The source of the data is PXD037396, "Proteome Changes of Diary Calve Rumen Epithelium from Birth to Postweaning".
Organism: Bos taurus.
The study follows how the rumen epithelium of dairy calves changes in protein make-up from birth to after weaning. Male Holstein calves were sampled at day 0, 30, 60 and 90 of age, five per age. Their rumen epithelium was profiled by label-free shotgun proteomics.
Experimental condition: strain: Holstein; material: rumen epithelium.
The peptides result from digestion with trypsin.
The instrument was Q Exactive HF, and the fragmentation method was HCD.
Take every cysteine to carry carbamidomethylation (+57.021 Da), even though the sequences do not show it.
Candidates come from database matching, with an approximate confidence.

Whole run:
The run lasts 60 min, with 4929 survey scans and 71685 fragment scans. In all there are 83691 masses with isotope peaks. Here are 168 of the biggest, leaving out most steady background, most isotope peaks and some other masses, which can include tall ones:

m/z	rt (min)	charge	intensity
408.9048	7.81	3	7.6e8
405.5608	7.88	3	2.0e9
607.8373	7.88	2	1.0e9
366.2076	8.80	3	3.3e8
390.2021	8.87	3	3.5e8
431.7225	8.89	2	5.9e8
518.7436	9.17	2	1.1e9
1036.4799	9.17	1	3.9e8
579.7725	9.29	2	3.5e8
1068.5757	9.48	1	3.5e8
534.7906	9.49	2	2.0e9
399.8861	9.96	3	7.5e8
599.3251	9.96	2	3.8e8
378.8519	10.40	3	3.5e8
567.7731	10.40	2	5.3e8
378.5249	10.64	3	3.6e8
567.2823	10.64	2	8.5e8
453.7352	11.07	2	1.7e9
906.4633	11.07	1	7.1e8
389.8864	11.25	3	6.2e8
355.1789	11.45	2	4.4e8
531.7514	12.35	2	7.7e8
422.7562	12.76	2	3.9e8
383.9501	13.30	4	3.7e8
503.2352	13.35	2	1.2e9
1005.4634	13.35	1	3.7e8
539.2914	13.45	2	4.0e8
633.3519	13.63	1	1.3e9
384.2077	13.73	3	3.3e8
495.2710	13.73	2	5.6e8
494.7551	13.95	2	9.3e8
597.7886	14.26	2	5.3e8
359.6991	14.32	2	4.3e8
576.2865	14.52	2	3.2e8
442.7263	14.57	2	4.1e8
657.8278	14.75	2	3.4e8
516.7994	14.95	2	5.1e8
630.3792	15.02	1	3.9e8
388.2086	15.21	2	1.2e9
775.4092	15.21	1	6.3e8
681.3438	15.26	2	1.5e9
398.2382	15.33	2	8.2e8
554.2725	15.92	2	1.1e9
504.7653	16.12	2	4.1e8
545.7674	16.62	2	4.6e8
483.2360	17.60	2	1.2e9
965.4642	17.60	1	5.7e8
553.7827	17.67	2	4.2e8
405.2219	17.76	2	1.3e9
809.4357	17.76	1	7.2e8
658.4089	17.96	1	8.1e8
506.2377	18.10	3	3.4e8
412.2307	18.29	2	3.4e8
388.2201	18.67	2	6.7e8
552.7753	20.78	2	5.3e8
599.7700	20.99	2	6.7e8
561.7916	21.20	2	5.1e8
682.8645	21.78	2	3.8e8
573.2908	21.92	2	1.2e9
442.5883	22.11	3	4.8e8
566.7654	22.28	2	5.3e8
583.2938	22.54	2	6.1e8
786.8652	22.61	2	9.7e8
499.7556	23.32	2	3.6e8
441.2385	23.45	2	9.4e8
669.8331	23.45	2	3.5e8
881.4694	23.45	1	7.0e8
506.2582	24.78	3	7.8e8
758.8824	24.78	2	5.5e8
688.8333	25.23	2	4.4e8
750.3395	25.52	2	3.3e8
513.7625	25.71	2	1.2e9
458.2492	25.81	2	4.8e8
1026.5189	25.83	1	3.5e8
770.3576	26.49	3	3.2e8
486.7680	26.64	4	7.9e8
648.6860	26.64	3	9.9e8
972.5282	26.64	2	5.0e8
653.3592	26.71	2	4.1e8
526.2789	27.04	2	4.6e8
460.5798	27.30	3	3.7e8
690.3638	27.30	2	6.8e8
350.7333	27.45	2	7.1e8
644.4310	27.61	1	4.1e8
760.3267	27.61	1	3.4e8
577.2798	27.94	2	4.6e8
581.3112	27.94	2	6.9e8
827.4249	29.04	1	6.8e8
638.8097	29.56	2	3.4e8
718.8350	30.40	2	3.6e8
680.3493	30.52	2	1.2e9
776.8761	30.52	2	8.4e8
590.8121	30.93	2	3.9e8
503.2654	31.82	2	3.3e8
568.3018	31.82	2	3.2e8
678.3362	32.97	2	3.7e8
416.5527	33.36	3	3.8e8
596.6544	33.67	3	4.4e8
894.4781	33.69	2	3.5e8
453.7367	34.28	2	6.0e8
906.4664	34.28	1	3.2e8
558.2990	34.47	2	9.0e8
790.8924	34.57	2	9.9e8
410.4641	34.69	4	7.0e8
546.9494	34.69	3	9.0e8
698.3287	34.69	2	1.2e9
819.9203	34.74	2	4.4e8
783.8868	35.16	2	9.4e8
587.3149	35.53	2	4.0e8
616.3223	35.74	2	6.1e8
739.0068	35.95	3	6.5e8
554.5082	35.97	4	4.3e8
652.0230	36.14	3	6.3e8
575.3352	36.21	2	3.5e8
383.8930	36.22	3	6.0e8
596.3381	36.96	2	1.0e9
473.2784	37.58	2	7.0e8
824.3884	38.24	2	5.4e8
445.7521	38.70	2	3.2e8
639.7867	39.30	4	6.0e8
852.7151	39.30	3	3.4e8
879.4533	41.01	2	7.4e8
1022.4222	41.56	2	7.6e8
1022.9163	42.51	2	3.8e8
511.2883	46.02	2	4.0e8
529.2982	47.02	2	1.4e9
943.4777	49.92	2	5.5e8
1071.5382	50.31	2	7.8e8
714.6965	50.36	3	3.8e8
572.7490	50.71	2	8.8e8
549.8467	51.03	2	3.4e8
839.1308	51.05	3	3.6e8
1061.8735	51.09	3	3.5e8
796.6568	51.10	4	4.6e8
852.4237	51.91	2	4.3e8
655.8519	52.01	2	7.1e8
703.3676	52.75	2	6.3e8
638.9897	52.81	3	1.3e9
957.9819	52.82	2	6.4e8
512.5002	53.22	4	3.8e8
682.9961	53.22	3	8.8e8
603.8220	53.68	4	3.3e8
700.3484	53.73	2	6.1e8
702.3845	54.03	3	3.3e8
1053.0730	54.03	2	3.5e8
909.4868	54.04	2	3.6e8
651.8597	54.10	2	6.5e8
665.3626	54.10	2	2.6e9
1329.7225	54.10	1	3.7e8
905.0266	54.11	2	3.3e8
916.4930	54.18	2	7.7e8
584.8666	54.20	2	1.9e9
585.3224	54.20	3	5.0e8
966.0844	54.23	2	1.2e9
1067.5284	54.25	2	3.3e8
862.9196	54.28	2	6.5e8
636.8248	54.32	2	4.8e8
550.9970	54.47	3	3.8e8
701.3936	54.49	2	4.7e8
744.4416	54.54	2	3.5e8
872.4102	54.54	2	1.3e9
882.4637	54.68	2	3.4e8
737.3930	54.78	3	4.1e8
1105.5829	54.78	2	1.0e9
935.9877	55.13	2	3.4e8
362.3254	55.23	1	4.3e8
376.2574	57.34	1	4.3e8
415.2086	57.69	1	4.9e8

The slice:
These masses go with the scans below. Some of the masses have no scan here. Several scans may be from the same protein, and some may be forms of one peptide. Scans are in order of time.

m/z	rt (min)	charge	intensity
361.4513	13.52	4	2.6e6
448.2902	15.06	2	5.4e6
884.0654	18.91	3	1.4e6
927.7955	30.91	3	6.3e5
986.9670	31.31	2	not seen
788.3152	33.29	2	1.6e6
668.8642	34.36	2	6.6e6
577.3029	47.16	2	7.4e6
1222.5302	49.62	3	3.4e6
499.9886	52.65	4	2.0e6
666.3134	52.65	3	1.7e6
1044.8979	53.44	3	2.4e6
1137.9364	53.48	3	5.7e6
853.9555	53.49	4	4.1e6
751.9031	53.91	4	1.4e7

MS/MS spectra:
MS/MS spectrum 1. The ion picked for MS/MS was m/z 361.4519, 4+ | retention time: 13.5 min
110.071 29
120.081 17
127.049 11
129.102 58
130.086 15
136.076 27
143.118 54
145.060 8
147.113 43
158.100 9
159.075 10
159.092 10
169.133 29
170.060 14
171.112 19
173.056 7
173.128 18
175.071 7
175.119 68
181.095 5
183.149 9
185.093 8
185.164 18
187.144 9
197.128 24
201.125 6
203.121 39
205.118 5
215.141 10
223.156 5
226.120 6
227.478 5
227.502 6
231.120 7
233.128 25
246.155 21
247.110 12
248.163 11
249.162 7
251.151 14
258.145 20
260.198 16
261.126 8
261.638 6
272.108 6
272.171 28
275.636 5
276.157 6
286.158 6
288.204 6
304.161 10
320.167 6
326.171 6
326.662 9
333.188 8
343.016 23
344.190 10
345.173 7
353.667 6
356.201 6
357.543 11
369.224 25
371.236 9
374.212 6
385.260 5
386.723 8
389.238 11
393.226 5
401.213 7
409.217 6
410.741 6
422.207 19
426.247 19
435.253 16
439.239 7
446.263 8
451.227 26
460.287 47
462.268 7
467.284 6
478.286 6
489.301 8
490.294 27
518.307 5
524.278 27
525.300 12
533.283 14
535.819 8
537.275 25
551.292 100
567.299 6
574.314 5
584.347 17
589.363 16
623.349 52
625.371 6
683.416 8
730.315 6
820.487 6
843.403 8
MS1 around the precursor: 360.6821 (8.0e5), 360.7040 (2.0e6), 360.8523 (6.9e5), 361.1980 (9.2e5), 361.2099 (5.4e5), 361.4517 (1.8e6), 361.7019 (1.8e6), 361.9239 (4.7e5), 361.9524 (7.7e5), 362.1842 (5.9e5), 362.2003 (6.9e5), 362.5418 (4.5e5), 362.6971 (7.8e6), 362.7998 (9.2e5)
Matches:
1) GDSLHLHVSKPPR: confident, 99%
From: BOS complex subunit NCLN (NCLN, A0AAA9TFI9)
Ions assigned:
175.119	y1 +R
272.171	y2 +P
369.224	y3 +P
249.162	y4^2+ +K
584.347	y5 +S
683.416	y6 +V
820.487	y7 +H
410.741	y7^2+
467.284	y8^2+ +L
535.819	y9^2+ +H
357.543	y9^3+
173.056	b2 +GD
145.060	a2
110.071	imm(H)

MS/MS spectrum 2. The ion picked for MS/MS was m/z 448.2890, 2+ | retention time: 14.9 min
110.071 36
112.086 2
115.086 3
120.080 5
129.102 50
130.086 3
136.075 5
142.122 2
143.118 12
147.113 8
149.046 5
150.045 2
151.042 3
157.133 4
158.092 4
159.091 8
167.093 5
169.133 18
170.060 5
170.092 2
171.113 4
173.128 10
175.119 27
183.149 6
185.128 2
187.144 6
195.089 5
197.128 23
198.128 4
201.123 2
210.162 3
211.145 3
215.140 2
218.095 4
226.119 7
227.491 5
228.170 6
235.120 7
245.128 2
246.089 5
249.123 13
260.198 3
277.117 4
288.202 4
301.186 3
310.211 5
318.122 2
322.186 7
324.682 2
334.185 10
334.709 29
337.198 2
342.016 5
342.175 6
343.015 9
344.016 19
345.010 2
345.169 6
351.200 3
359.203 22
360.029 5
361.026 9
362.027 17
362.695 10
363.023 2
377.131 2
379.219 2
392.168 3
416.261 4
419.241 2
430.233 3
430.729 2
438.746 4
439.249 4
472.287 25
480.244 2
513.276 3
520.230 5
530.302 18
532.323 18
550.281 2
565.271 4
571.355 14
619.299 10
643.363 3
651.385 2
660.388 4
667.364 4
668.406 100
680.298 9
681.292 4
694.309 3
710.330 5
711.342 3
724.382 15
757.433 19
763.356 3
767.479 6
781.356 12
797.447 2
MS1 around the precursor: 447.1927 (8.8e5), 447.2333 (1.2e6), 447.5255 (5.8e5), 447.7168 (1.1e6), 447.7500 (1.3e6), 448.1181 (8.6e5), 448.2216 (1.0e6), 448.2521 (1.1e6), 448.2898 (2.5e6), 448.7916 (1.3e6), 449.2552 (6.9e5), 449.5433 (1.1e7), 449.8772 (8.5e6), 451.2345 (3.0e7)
Matches:
1) KVPVIPSR: confident, 99%
From: Prolargin (PRELP, Q9GKN8)
Ions assigned:
175.119	y1 +R
359.203	y3 +PS
472.287	y4 +I
571.355	y5 +V
668.406	y6 +P
334.709	y6^2+
767.479	y7 +V
228.170	b2 +KV
158.092	y1-NH3
342.175	y3-NH3
651.385	y6-NH3
210.162	b2-H2O
211.145	b2-NH3
310.211	internal PVI
112.086	imm(R-NH3)

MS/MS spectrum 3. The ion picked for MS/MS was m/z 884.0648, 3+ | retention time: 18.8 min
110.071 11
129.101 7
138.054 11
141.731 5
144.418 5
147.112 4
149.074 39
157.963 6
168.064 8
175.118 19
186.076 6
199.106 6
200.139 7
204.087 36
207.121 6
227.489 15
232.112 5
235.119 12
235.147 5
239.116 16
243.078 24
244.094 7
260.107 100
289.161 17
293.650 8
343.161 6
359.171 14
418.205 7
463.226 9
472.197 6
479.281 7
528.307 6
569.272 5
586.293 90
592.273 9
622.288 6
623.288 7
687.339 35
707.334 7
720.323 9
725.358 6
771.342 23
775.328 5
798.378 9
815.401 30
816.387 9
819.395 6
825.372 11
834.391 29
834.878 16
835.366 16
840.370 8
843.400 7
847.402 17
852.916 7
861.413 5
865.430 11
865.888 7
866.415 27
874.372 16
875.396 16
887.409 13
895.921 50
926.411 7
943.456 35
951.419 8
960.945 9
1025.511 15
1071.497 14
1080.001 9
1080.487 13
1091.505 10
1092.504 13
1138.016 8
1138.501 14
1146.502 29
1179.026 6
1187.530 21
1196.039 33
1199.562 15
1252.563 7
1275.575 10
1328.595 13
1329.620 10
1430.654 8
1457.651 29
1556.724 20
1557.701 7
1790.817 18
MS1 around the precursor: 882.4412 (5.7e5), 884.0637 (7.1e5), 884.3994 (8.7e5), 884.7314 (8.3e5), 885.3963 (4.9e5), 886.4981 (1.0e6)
Matches:
1) MQVDQEEPHVEEQQQQTPAENR: confident, 99%
From: Heat shock 70 kDa protein 4 (HSPA4, E1BBY7)
Ions assigned:
175.118	y1 +R
289.161	y2 +N
418.205	y3 +E
586.293	y5 +PA
293.650	y5^2+
687.339	y6 +T
815.401	y7 +Q
943.456	y8 +Q
1071.497	y9 +Q
1199.562	y10 +Q
1328.595	y11 +E
1457.651	y12 +E
1556.724	y13 +V
847.402	y14^2+ +H
1790.817	y15 +P
895.921	y15^2+
1146.502	y19^2+
1196.039	y20^2+ +V
260.107	b2 +MQ
359.171	b3 +V
569.272	y5-NH3
798.378	y7-NH3
463.226	y8-H2O^2+
720.323	y12-H2O^2+
887.409	y15-NH3^2+
1080.001	y18-H2O^2+
1080.487	y18-NH3^2+
1187.530	y20-NH3^2+
243.078	b2-NH3
232.112	a2
199.106	internal TP
207.121	internal PH-CO
235.119	internal PH
244.094	internal DQ
343.161	internal QVD
592.273	internal PHVEE
110.071	imm(H)

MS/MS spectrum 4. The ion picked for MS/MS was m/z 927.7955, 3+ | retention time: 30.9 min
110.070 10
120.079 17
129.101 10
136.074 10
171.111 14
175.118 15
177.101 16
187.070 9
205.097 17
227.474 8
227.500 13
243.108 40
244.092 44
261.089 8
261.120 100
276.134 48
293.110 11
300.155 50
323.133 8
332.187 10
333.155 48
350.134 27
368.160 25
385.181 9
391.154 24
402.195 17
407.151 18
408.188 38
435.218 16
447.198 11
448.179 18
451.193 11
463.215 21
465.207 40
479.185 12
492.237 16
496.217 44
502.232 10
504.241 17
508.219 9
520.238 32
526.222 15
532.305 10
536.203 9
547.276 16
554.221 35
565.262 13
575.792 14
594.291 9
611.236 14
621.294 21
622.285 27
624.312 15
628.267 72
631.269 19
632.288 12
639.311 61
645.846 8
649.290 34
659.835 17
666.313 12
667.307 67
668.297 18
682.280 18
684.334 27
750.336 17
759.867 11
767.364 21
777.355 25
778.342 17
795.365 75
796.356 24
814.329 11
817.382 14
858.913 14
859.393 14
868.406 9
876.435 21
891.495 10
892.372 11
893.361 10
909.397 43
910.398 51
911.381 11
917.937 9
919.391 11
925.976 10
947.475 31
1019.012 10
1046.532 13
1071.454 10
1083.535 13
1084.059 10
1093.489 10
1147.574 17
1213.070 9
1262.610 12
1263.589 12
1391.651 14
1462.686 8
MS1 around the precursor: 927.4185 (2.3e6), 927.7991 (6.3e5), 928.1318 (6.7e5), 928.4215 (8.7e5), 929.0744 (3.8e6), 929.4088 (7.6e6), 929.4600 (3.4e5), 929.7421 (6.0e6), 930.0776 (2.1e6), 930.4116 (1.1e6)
Matches:
1) KGLQVDLHSDGPAAEDTVASEQSLGQK isolated at M+1: probable, 90%
From: DNA replication licensing factor MCM4 (MCM4, A0AAA9S1P6)
Ions assigned:
332.187	y3 +GQK
532.305	y5 +SL
876.435	y8 +SEQ
947.475	y9 +A
1046.532	y10 +V
1147.574	y11 +T
1262.610	y12 +D
1391.651	y13 +E
1462.686	y14 +A
767.364	y15^2+ +A
891.495	b8
547.276	b10^2+ +SD
575.792	b11^2+ +G
624.312	b12^2+ +P
659.835	b13^2+ +A
759.867	b15^2+ +AE
817.382	b16^2+ +D
129.101	y1-H2O
858.913	b17-H2O^2+
859.393	b17-NH3^2+
110.070	imm(H)

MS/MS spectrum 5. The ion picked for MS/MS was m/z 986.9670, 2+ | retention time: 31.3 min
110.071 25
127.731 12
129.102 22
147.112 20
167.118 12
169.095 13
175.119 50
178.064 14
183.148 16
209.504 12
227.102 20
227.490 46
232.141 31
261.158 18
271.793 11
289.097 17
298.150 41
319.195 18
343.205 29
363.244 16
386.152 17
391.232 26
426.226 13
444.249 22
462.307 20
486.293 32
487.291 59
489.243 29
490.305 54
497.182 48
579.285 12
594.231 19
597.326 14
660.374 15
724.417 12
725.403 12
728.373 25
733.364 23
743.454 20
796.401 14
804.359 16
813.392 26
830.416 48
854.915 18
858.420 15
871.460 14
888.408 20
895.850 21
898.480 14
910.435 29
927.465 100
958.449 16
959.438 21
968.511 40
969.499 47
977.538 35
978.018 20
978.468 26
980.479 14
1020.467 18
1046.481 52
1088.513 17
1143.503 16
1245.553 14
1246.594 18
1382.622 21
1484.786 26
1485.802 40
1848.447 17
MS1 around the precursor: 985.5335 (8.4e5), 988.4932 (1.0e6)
Matches:
1) GVSTVFHCASPPPFNNNK: confident, 99%
From: Sterol-4-alpha-carboxylate 3-dehydrogenase, decarboxylating (NSDHL, Q3ZBE9)
Ions assigned:
147.112	y1 +K
261.158	y2 +N
489.243	y4 +NN
733.364	y6 +PF
830.416	y7 +P
927.465	y8 +P
1245.553	y11 +CAS
1382.622	y12 +H
958.449	y17^2+
444.249	b5
728.373	b7 +FH
888.408	b8 +C
959.438	b9 +A
1046.481	b10 +S
1143.503	b11 +P
813.392	y7-NH3
910.435	y8-NH3
129.102	a2
978.468	p-NH3^2+
110.071	imm(H)

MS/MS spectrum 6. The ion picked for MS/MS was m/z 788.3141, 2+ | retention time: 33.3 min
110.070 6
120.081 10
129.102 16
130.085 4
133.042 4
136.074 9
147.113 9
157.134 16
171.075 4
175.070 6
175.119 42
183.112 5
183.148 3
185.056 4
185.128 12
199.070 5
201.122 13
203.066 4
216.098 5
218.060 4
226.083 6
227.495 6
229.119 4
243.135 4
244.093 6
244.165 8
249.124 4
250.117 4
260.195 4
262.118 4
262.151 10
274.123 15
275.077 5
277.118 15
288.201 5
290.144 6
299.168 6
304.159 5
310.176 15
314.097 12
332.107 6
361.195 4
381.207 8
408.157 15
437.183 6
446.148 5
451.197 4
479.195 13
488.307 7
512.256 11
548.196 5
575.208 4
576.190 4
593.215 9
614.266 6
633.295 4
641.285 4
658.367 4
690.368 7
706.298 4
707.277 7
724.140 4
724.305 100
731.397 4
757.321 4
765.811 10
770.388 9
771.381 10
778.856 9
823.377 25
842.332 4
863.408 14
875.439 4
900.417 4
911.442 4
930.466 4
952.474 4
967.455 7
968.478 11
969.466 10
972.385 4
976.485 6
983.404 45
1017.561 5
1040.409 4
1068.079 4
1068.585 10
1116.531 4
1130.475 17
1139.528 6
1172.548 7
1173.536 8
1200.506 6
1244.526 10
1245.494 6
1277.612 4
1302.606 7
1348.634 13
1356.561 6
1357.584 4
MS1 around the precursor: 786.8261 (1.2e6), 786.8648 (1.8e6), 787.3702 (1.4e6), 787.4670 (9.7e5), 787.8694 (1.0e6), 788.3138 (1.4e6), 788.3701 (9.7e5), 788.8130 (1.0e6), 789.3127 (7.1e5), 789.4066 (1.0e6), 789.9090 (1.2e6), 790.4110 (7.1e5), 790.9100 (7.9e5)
Matches:
1) DSENFCVPCYER: confident, 99%
From: Four and a half LIM domains protein 2 (FHL2, Q2KI95)
Ions assigned:
175.119	y1 +R
304.159	y2 +E
724.305	y5 +PCY
823.377	y6 +V
983.404	y7 +C
1130.475	y8 +F
1244.526	y9 +N
203.066	b2 +DS
332.107	b3 +E
446.148	b4 +N
593.215	b5 +F
706.298	y5-H2O
707.277	y5-NH3
185.056	b2-H2O
314.097	b3-H2O
575.208	b5-H2O
576.190	b5-NH3
175.070	a2
120.081	imm(F)
133.042	imm(C(cam))
136.074	imm(Y)

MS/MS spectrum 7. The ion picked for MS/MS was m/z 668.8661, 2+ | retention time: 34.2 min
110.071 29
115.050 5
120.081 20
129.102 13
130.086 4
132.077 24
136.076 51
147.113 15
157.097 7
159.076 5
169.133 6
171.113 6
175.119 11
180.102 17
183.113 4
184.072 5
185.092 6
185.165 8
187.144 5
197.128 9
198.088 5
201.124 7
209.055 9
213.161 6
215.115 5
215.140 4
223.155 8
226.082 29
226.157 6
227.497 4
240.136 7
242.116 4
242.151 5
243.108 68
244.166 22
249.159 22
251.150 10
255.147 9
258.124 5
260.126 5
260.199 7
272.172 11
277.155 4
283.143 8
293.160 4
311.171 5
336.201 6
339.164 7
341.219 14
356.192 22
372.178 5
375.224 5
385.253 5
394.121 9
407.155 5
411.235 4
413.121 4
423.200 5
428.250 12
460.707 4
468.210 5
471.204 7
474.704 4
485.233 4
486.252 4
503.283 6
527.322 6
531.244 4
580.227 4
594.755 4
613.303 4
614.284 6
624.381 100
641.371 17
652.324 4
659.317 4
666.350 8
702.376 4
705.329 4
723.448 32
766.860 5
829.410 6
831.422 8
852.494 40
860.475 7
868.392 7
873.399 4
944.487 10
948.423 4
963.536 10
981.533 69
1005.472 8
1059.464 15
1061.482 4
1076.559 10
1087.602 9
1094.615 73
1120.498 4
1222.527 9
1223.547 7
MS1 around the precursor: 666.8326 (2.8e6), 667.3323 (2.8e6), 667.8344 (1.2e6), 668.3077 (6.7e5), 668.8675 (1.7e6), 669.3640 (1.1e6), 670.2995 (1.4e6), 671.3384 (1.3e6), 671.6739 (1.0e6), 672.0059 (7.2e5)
Matches:
1) NQLEEVPAALPR: confident, 99%
From: Prolargin (PRELP, Q9GKN8)
Ions assigned:
175.119	y1 +R
272.172	y2 +P
385.253	y3 +L
527.322	y5 +AA
624.381	y6 +P
723.448	y7 +V
852.494	y8 +E
981.533	y9 +E
1094.615	y10 +L
243.108	b2 +NQ
356.192	b3 +L
485.233	b4 +E
614.284	b5 +E
255.147	y2-NH3
963.536	y9-H2O
226.082	b2-NH3
339.164	b3-NH3
468.210	b4-NH3
215.115	a2
169.133	internal VP-CO
197.128	internal VP
240.136	internal PAA
242.151	internal QL
372.178	internal LEE

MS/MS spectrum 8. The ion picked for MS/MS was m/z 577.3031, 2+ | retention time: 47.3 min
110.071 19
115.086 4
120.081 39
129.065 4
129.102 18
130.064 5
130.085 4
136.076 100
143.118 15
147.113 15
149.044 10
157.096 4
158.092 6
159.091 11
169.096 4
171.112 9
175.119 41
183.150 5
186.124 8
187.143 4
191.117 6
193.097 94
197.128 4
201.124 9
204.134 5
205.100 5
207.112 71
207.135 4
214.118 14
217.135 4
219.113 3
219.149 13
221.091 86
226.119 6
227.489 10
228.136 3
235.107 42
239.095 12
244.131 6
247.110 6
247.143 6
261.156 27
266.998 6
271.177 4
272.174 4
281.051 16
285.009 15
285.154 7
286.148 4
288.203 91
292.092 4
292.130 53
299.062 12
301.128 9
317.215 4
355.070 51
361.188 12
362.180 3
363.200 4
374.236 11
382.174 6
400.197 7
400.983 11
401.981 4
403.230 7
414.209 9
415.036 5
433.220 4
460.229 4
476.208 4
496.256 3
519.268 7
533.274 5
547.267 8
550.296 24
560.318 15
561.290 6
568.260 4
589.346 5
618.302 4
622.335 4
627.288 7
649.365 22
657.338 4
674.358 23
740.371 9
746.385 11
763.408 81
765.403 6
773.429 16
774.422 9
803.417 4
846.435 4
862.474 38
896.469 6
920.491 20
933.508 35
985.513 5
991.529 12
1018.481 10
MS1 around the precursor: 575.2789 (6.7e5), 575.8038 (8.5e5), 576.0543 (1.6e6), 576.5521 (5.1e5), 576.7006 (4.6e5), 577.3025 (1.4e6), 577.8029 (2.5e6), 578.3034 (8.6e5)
Matches:
1) GYAVNVFDIR: confident, 99%
From: Sterol-4-alpha-carboxylate 3-dehydrogenase, decarboxylating (NSDHL, Q3ZBE9)
Ions assigned:
175.119	y1 +R
288.203	y2 +I
403.230	y3 +D
550.296	y4 +F
649.365	y5 +V
763.408	y6 +N
862.474	y7 +V
933.508	y8 +A
221.091	b2 +GY
292.130	b3 +A
158.092	y1-NH3
271.177	y2-NH3
533.274	y4-NH3
746.385	y6-NH3
193.097	a2
143.118	internal AV-CO
171.112	internal AV
186.124	internal VN-CO
207.112	internal YA-CO
214.118	internal VN
219.149	internal VF-CO
235.107	internal YA
247.143	internal VF
285.154	internal AVN
361.188	internal NVF
120.081	imm(F)
136.076	imm(Y)

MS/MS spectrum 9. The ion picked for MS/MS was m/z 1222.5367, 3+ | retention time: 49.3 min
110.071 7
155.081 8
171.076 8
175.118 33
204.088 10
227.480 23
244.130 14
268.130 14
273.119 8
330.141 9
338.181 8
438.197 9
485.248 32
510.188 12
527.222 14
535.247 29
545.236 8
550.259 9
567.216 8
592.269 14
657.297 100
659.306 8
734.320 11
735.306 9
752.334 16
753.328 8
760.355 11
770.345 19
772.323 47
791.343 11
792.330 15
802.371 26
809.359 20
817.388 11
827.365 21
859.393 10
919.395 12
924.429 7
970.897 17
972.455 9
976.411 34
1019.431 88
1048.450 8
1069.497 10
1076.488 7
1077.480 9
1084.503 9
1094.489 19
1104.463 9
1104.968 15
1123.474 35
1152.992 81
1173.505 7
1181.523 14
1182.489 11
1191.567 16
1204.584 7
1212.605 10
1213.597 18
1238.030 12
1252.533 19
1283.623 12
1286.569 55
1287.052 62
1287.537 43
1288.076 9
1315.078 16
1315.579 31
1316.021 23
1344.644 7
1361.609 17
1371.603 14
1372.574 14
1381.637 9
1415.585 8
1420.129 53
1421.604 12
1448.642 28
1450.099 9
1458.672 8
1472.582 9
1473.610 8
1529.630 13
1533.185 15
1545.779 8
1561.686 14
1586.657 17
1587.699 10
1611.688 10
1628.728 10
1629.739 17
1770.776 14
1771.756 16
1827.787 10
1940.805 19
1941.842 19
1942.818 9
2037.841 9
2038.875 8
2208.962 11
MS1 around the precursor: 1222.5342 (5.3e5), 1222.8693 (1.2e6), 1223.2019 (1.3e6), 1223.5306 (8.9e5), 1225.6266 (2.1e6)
Matches: no reliable match

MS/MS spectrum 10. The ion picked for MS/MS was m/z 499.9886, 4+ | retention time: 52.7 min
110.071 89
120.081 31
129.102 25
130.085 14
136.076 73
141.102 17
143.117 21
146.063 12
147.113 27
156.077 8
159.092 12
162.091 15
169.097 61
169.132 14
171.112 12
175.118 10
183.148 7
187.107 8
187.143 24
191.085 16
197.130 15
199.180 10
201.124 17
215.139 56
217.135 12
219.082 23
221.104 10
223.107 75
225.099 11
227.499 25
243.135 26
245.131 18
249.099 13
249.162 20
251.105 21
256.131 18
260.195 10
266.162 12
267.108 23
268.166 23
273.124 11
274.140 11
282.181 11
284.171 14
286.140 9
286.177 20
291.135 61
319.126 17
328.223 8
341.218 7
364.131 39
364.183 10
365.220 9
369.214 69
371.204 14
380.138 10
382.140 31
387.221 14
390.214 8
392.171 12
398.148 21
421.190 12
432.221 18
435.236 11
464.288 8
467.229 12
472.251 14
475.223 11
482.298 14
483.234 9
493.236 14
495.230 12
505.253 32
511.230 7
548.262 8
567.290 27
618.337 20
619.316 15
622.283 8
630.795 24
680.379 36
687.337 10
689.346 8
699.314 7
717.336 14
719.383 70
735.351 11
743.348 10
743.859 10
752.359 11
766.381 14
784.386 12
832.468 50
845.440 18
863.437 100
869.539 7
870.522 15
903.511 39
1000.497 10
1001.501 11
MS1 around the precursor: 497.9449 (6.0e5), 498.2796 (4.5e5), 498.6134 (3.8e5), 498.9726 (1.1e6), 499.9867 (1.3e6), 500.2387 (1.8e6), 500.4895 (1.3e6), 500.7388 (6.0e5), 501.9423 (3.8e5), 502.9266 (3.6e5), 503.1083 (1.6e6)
Matches:
1) MSYLELMEHPFFTSHK: confident, 99%
From: mitogen-activated protein kinase kinase (MAP2K3, A4IFH7)
Ions assigned:
147.113	y1 +K
284.171	y2 +H
371.204	y3 +S
472.251	y4 +T
619.316	y5 +F
766.381	y6 +F
256.131	y6^3+
863.437	y7 +P
432.221	y7^2+
1000.497	y8 +H
630.795	y10^2+ +ME
687.337	y11^2+ +L
219.082	b2 +MS
382.140	b3 +Y
495.230	b4 +L
129.102	y1-H2O
130.085	y1-NH3
266.162	y2-H2O
845.440	y7-H2O
622.283	y10-NH3^2+
743.348	y12-NH3^2+
364.131	b3-H2O
191.085	a2
467.229	a4
380.138	internal MEH-H2O
398.148	internal MEH
511.230	internal LMEH
717.336	internal PFFTSH
110.071	imm(H)
120.081	imm(F)
136.076	imm(Y)
1001.501	y8 M+1

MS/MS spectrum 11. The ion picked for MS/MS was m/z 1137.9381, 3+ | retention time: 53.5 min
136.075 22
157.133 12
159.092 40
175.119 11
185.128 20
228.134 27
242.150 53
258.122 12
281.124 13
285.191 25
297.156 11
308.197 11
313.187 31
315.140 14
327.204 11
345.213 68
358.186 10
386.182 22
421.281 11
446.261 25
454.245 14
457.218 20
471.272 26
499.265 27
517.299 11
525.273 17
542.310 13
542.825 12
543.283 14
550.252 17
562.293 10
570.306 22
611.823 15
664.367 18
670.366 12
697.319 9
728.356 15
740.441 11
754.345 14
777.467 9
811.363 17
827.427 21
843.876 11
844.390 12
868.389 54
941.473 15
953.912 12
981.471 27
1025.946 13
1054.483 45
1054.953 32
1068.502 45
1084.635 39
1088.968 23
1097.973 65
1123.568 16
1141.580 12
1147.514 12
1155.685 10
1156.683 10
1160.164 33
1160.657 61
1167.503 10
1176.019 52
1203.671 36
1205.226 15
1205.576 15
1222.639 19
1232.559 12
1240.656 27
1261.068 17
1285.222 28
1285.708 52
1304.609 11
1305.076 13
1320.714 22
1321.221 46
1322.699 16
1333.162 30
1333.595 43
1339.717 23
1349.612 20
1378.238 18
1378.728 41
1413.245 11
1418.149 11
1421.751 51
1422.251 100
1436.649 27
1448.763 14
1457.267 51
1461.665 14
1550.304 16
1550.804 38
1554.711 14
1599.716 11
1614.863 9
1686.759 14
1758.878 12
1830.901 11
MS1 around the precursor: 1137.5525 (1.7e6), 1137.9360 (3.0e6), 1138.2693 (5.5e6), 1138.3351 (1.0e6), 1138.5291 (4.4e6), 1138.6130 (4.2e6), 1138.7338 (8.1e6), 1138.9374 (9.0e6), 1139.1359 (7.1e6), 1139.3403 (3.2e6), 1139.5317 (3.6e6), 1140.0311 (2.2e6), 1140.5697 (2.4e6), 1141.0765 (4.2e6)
Matches:
1) LAGAWASDAYSPQGLRPVVSTEAPPIIFATPTK: confident, 99%
From: Cytochrome c oxidase subunit 7A2-like, mitochondrial (COX7A2L, Q3T061)
Ions assigned:
345.213	y3 +PTK
446.261	y4 +T
517.299	y5 +A
664.367	y6 +F
1084.635	y10
542.825	y10^2+
1155.685	y11 +A
1160.164	y22^2+
1203.671	y23^2+ +S
1320.714	y25^2+ +AY
1378.238	y26^2+ +D
1421.751	y27^2+ +S
1457.267	y28^2+ +A
1550.304	y29^2+ +W
185.128	b2 +LA
242.150	b3 +G
313.187	b4 +A
499.265	b5 +W
570.306	b6 +A
327.204	y3-H2O
1413.245	y27-NH3^2+
1448.763	y28-NH3^2+
754.345	b8-H2O
157.133	a2
285.191	a4
471.272	a5
542.310	a6
308.197	internal PPI
386.182	internal AGAW
421.281	internal PPII
136.075	imm(Y)
159.092	imm(W)
1156.683	y11 M+1
1160.657	y22^2+ M+1
1321.221	y25^2+ M+1
1378.728	y26^2+ M+1
1422.251	y27^2+ M+1
1550.804	y29^2+ M+1

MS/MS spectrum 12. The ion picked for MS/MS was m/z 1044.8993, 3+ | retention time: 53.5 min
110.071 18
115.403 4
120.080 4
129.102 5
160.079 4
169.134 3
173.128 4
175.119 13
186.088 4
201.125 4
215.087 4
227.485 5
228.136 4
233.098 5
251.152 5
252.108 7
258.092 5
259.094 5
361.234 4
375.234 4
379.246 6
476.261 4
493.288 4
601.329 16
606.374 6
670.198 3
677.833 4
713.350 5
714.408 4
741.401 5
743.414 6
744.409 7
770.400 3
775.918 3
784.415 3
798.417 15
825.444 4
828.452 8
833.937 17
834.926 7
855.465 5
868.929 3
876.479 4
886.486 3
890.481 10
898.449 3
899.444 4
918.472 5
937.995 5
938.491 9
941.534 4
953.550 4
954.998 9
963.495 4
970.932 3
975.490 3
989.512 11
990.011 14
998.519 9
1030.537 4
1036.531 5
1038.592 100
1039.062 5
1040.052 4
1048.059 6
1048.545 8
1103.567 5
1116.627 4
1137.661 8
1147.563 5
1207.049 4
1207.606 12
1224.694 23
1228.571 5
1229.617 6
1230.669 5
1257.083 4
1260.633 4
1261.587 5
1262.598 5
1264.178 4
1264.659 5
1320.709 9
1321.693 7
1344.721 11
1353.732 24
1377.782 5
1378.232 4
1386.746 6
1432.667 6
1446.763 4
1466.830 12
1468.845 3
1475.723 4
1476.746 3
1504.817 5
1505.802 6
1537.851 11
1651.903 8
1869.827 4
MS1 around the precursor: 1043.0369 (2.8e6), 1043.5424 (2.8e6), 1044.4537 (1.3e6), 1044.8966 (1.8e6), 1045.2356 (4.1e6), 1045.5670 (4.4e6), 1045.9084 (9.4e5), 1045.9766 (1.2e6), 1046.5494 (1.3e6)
Matches:
1) KLHNLSFLYLDHNALESVPLNLPESLR: confident, 99%
From: Mimecan (OGN, P19879)
Ions assigned:
175.119	y1 +R
375.234	y3 +SL
601.329	y5 +PE
714.408	y6 +L
828.452	y7 +N
941.534	y8 +L
1038.592	y9 +P
1137.661	y10 +V
1224.694	y11 +S
1353.732	y12 +E
1466.830	y13 +L
1537.851	y14 +A
1651.903	y15 +N
1264.178	y22^2+
1320.709	y23^2+ +L
379.246	b3 +KLH
493.288	b4 +N
606.374	b5 +L
953.550	b8 +SFL
1116.627	b9 +Y
1344.721	b11 +LD
741.401	b12^2+ +H
798.417	b13^2+ +N
833.937	b14^2+ +A
890.481	b15^2+ +L
954.998	b16^2+ +E
998.519	b17^2+ +S
1048.059	b18^2+ +V
886.486	y16-NH3^2+
361.234	b3-H2O
476.261	b4-NH3
989.512	b17-H2O^2+
990.011	b17-NH3^2+
1039.062	b18-H2O^2+
173.128	internal LS-CO
186.088	internal NA
201.125	internal LS
228.136	internal NL
251.152	internal LH
252.108	internal HN
110.071	imm(H)
120.080	imm(F)

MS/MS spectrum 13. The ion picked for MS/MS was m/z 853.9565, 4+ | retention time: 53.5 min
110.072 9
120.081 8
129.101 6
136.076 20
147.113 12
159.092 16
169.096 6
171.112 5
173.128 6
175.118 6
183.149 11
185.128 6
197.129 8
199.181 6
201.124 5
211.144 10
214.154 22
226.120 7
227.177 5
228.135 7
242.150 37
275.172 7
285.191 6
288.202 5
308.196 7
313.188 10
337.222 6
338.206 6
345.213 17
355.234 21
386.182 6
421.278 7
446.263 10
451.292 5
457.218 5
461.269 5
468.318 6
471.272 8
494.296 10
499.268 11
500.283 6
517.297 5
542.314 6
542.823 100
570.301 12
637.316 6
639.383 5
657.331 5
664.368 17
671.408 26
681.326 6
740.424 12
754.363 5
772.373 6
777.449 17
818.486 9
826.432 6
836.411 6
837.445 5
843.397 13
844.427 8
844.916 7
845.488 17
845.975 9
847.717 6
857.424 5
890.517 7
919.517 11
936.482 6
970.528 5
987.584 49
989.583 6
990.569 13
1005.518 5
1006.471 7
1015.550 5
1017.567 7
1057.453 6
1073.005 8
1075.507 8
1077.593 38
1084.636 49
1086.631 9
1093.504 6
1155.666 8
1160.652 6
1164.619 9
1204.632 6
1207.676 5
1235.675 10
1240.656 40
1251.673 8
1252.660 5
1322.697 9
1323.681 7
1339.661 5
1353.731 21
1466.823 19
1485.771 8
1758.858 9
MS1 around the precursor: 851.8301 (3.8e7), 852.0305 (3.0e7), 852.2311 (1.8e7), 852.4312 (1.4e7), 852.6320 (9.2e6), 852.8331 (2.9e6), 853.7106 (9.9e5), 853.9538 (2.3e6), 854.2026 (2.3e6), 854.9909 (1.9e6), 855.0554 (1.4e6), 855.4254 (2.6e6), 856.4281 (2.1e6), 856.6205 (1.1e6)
Matches:
1) LAGAWASDAYSPQGLRPVVSTEAPPIIFATPTK isolated at M+1: likely, 80%
2) LAGAWASDAYSPQ(+0.98)GLRPVVSTEAPPIIFATPTK: unlikely, 5%
3) something unlisted: unlikely, 15%
A deamidated peptide is hard to tell from a heavier isotope of the unmodified one.
From: Cytochrome c oxidase subunit 7A2-like, mitochondrial (COX7A2L, Q3T061)
Ions assigned for the leading candidate:
147.113	y1 +K
345.213	y3 +PT
446.263	y4 +T
517.297	y5 +A
664.368	y6 +F
777.449	y7 +I
987.584	y9 +PI
494.296	y9^2+
1084.636	y10 +P
542.823	y10^2+
1155.666	y11 +A
185.128	b2 +LA
242.150	b3 +G
313.188	b4 +A
499.268	b5 +W
570.301	b6 +A
657.331	b7 +S
772.373	b8 +D
843.397	b9 +A
1006.471	b10 +Y
1093.504	b11 +S
129.101	y1-H2O
754.363	b8-H2O
1005.518	b20-NH3^2+
214.154	a3
285.191	a4
471.272	a5
169.096	internal AP
171.112	internal GL
183.149	internal PI-CO
197.129	internal PV
199.181	internal II-CO
211.144	internal PI
226.120	internal PQ
227.177	internal II
308.196	internal PPI
386.182	internal AGAW
421.278	internal PPII
639.383	internal PPIIFA
120.081	imm(F)
136.076	imm(Y)
159.092	imm(W)

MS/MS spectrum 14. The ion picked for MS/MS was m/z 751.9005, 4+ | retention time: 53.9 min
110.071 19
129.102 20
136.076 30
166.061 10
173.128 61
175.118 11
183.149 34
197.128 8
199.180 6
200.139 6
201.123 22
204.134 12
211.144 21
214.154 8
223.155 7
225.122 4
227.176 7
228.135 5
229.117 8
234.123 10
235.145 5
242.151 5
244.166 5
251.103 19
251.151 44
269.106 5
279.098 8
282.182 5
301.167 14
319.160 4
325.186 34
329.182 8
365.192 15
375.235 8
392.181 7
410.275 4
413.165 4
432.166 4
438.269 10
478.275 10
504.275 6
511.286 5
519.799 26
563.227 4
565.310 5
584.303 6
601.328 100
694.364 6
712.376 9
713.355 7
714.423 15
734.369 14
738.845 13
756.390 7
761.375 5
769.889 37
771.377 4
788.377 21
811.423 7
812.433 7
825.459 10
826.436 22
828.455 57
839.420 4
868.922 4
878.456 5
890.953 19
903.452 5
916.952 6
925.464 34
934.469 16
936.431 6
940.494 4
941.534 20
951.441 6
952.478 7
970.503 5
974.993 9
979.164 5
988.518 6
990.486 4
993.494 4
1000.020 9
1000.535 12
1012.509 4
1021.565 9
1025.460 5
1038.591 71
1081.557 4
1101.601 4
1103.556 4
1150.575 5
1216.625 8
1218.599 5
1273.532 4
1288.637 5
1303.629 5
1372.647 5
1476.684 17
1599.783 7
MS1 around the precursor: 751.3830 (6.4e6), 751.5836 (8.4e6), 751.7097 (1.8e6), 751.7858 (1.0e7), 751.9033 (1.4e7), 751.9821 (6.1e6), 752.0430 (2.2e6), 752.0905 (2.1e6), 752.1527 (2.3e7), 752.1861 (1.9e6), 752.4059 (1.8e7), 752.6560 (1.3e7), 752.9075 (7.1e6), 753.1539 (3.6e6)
Compared with scan 12, this peptide measures about 128.10 Da lighter. Recurring here: scan 12's y1, y3, y5, y7, y8 and y9. Shifted by that mass: scan 12's b3 to 251.151 (b2 here), b4 to 365.192 (b3 here), b5 to 478.275 (b4 here), b8 to 825.459 (b7 here), b9 to 988.518 (b8 here).
Matches:
1) LHNLSFLYLDHNALESVPLNLPESLR: confident, 99%
From: Mimecan (OGN, P19879)
Ions assigned:
175.118	y1 +R
375.235	y3 +SL
504.275	y4 +E
601.328	y5 +P
301.167	y5^2+
828.455	y7 +NL
941.534	y8 +L
1038.591	y9 +P
519.799	y9^2+
251.151	b2 +LH
365.192	b3 +N
478.275	b4 +L
565.310	b5 +S
712.376	b6 +F
825.459	b7 +L
988.518	b8 +Y
1101.601	b9 +L
1216.625	b10 +D
734.369	b12^2+ +HN
769.889	b13^2+ +A
826.436	b14^2+ +L
890.953	b15^2+ +E
934.469	b16^2+ +S
584.303	y5-NH3
811.423	y7-NH3
1021.565	y9-NH3
511.286	y9-NH3^2+
1081.557	y19-H2O^2+
694.364	b6-H2O
970.503	b8-H2O
761.375	b13-NH3^2+
925.464	b16-H2O^2+
974.993	b17-H2O^2+
223.155	a2
173.128	internal LS-CO
183.149	internal PL-CO
197.128	internal VP
200.139	internal NL-CO
201.123	internal LS
211.144	internal PL
228.135	internal NL
229.117	internal LD
325.186	internal PLN
392.181	internal YLD
438.269	internal PLNL
110.071	imm(H)
136.076	imm(Y)

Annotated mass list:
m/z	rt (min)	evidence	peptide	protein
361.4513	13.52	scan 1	GDSLHLHVSKPPR	NCLN
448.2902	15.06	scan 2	KVPVIPSR	PRELP
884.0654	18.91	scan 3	MQVDQEEPHVEEQQQQTPAENR	HSPA4
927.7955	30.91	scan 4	KGLQVDLHSDGPAAEDTVASEQSLGQK isolated at M+1	MCM4
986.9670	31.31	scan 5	GVSTVFHCASPPPFNNNK	NSDHL
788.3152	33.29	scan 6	DSENFCVPCYER	FHL2
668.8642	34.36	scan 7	NQLEEVPAALPR	PRELP
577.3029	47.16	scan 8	GYAVNVFDIR	NSDHL
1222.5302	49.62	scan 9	unlabelled	-
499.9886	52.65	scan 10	MSYLELMEHPFFTSHK	MAP2K3
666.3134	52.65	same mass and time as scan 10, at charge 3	MSYLELMEHPFFTSHK	MAP2K3
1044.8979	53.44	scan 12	KLHNLSFLYLDHNALESVPLNLPESLR	OGN
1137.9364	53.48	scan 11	LAGAWASDAYSPQGLRPVVSTEAPPIIFATPTK	COX7A2L
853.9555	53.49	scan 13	LAGAWASDAYSPQGLRPVVSTEAPPIIFATPTK isolated at M+1 (uncertain)	COX7A2L
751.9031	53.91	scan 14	LHNLSFLYLDHNALESVPLNLPESLR	OGN

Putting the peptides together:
- Scans 2 and 7: 2 peptides of Prolargin (PRELP, Q9GKN8). These scans cover residues 95-102 and 159-170 of its 381 residues.
- Scans 5 and 8: 2 peptides of Sterol-4-alpha-carboxylate 3-dehydrogenase, decarboxylating (NSDHL, Q3ZBE9). These scans cover residues 44-53 and 80-97 of its 356 residues.
- Scans 12 and 14: 2 peptides of Mimecan (OGN, P19879). These scans cover residues 212-238 of its 299 residues.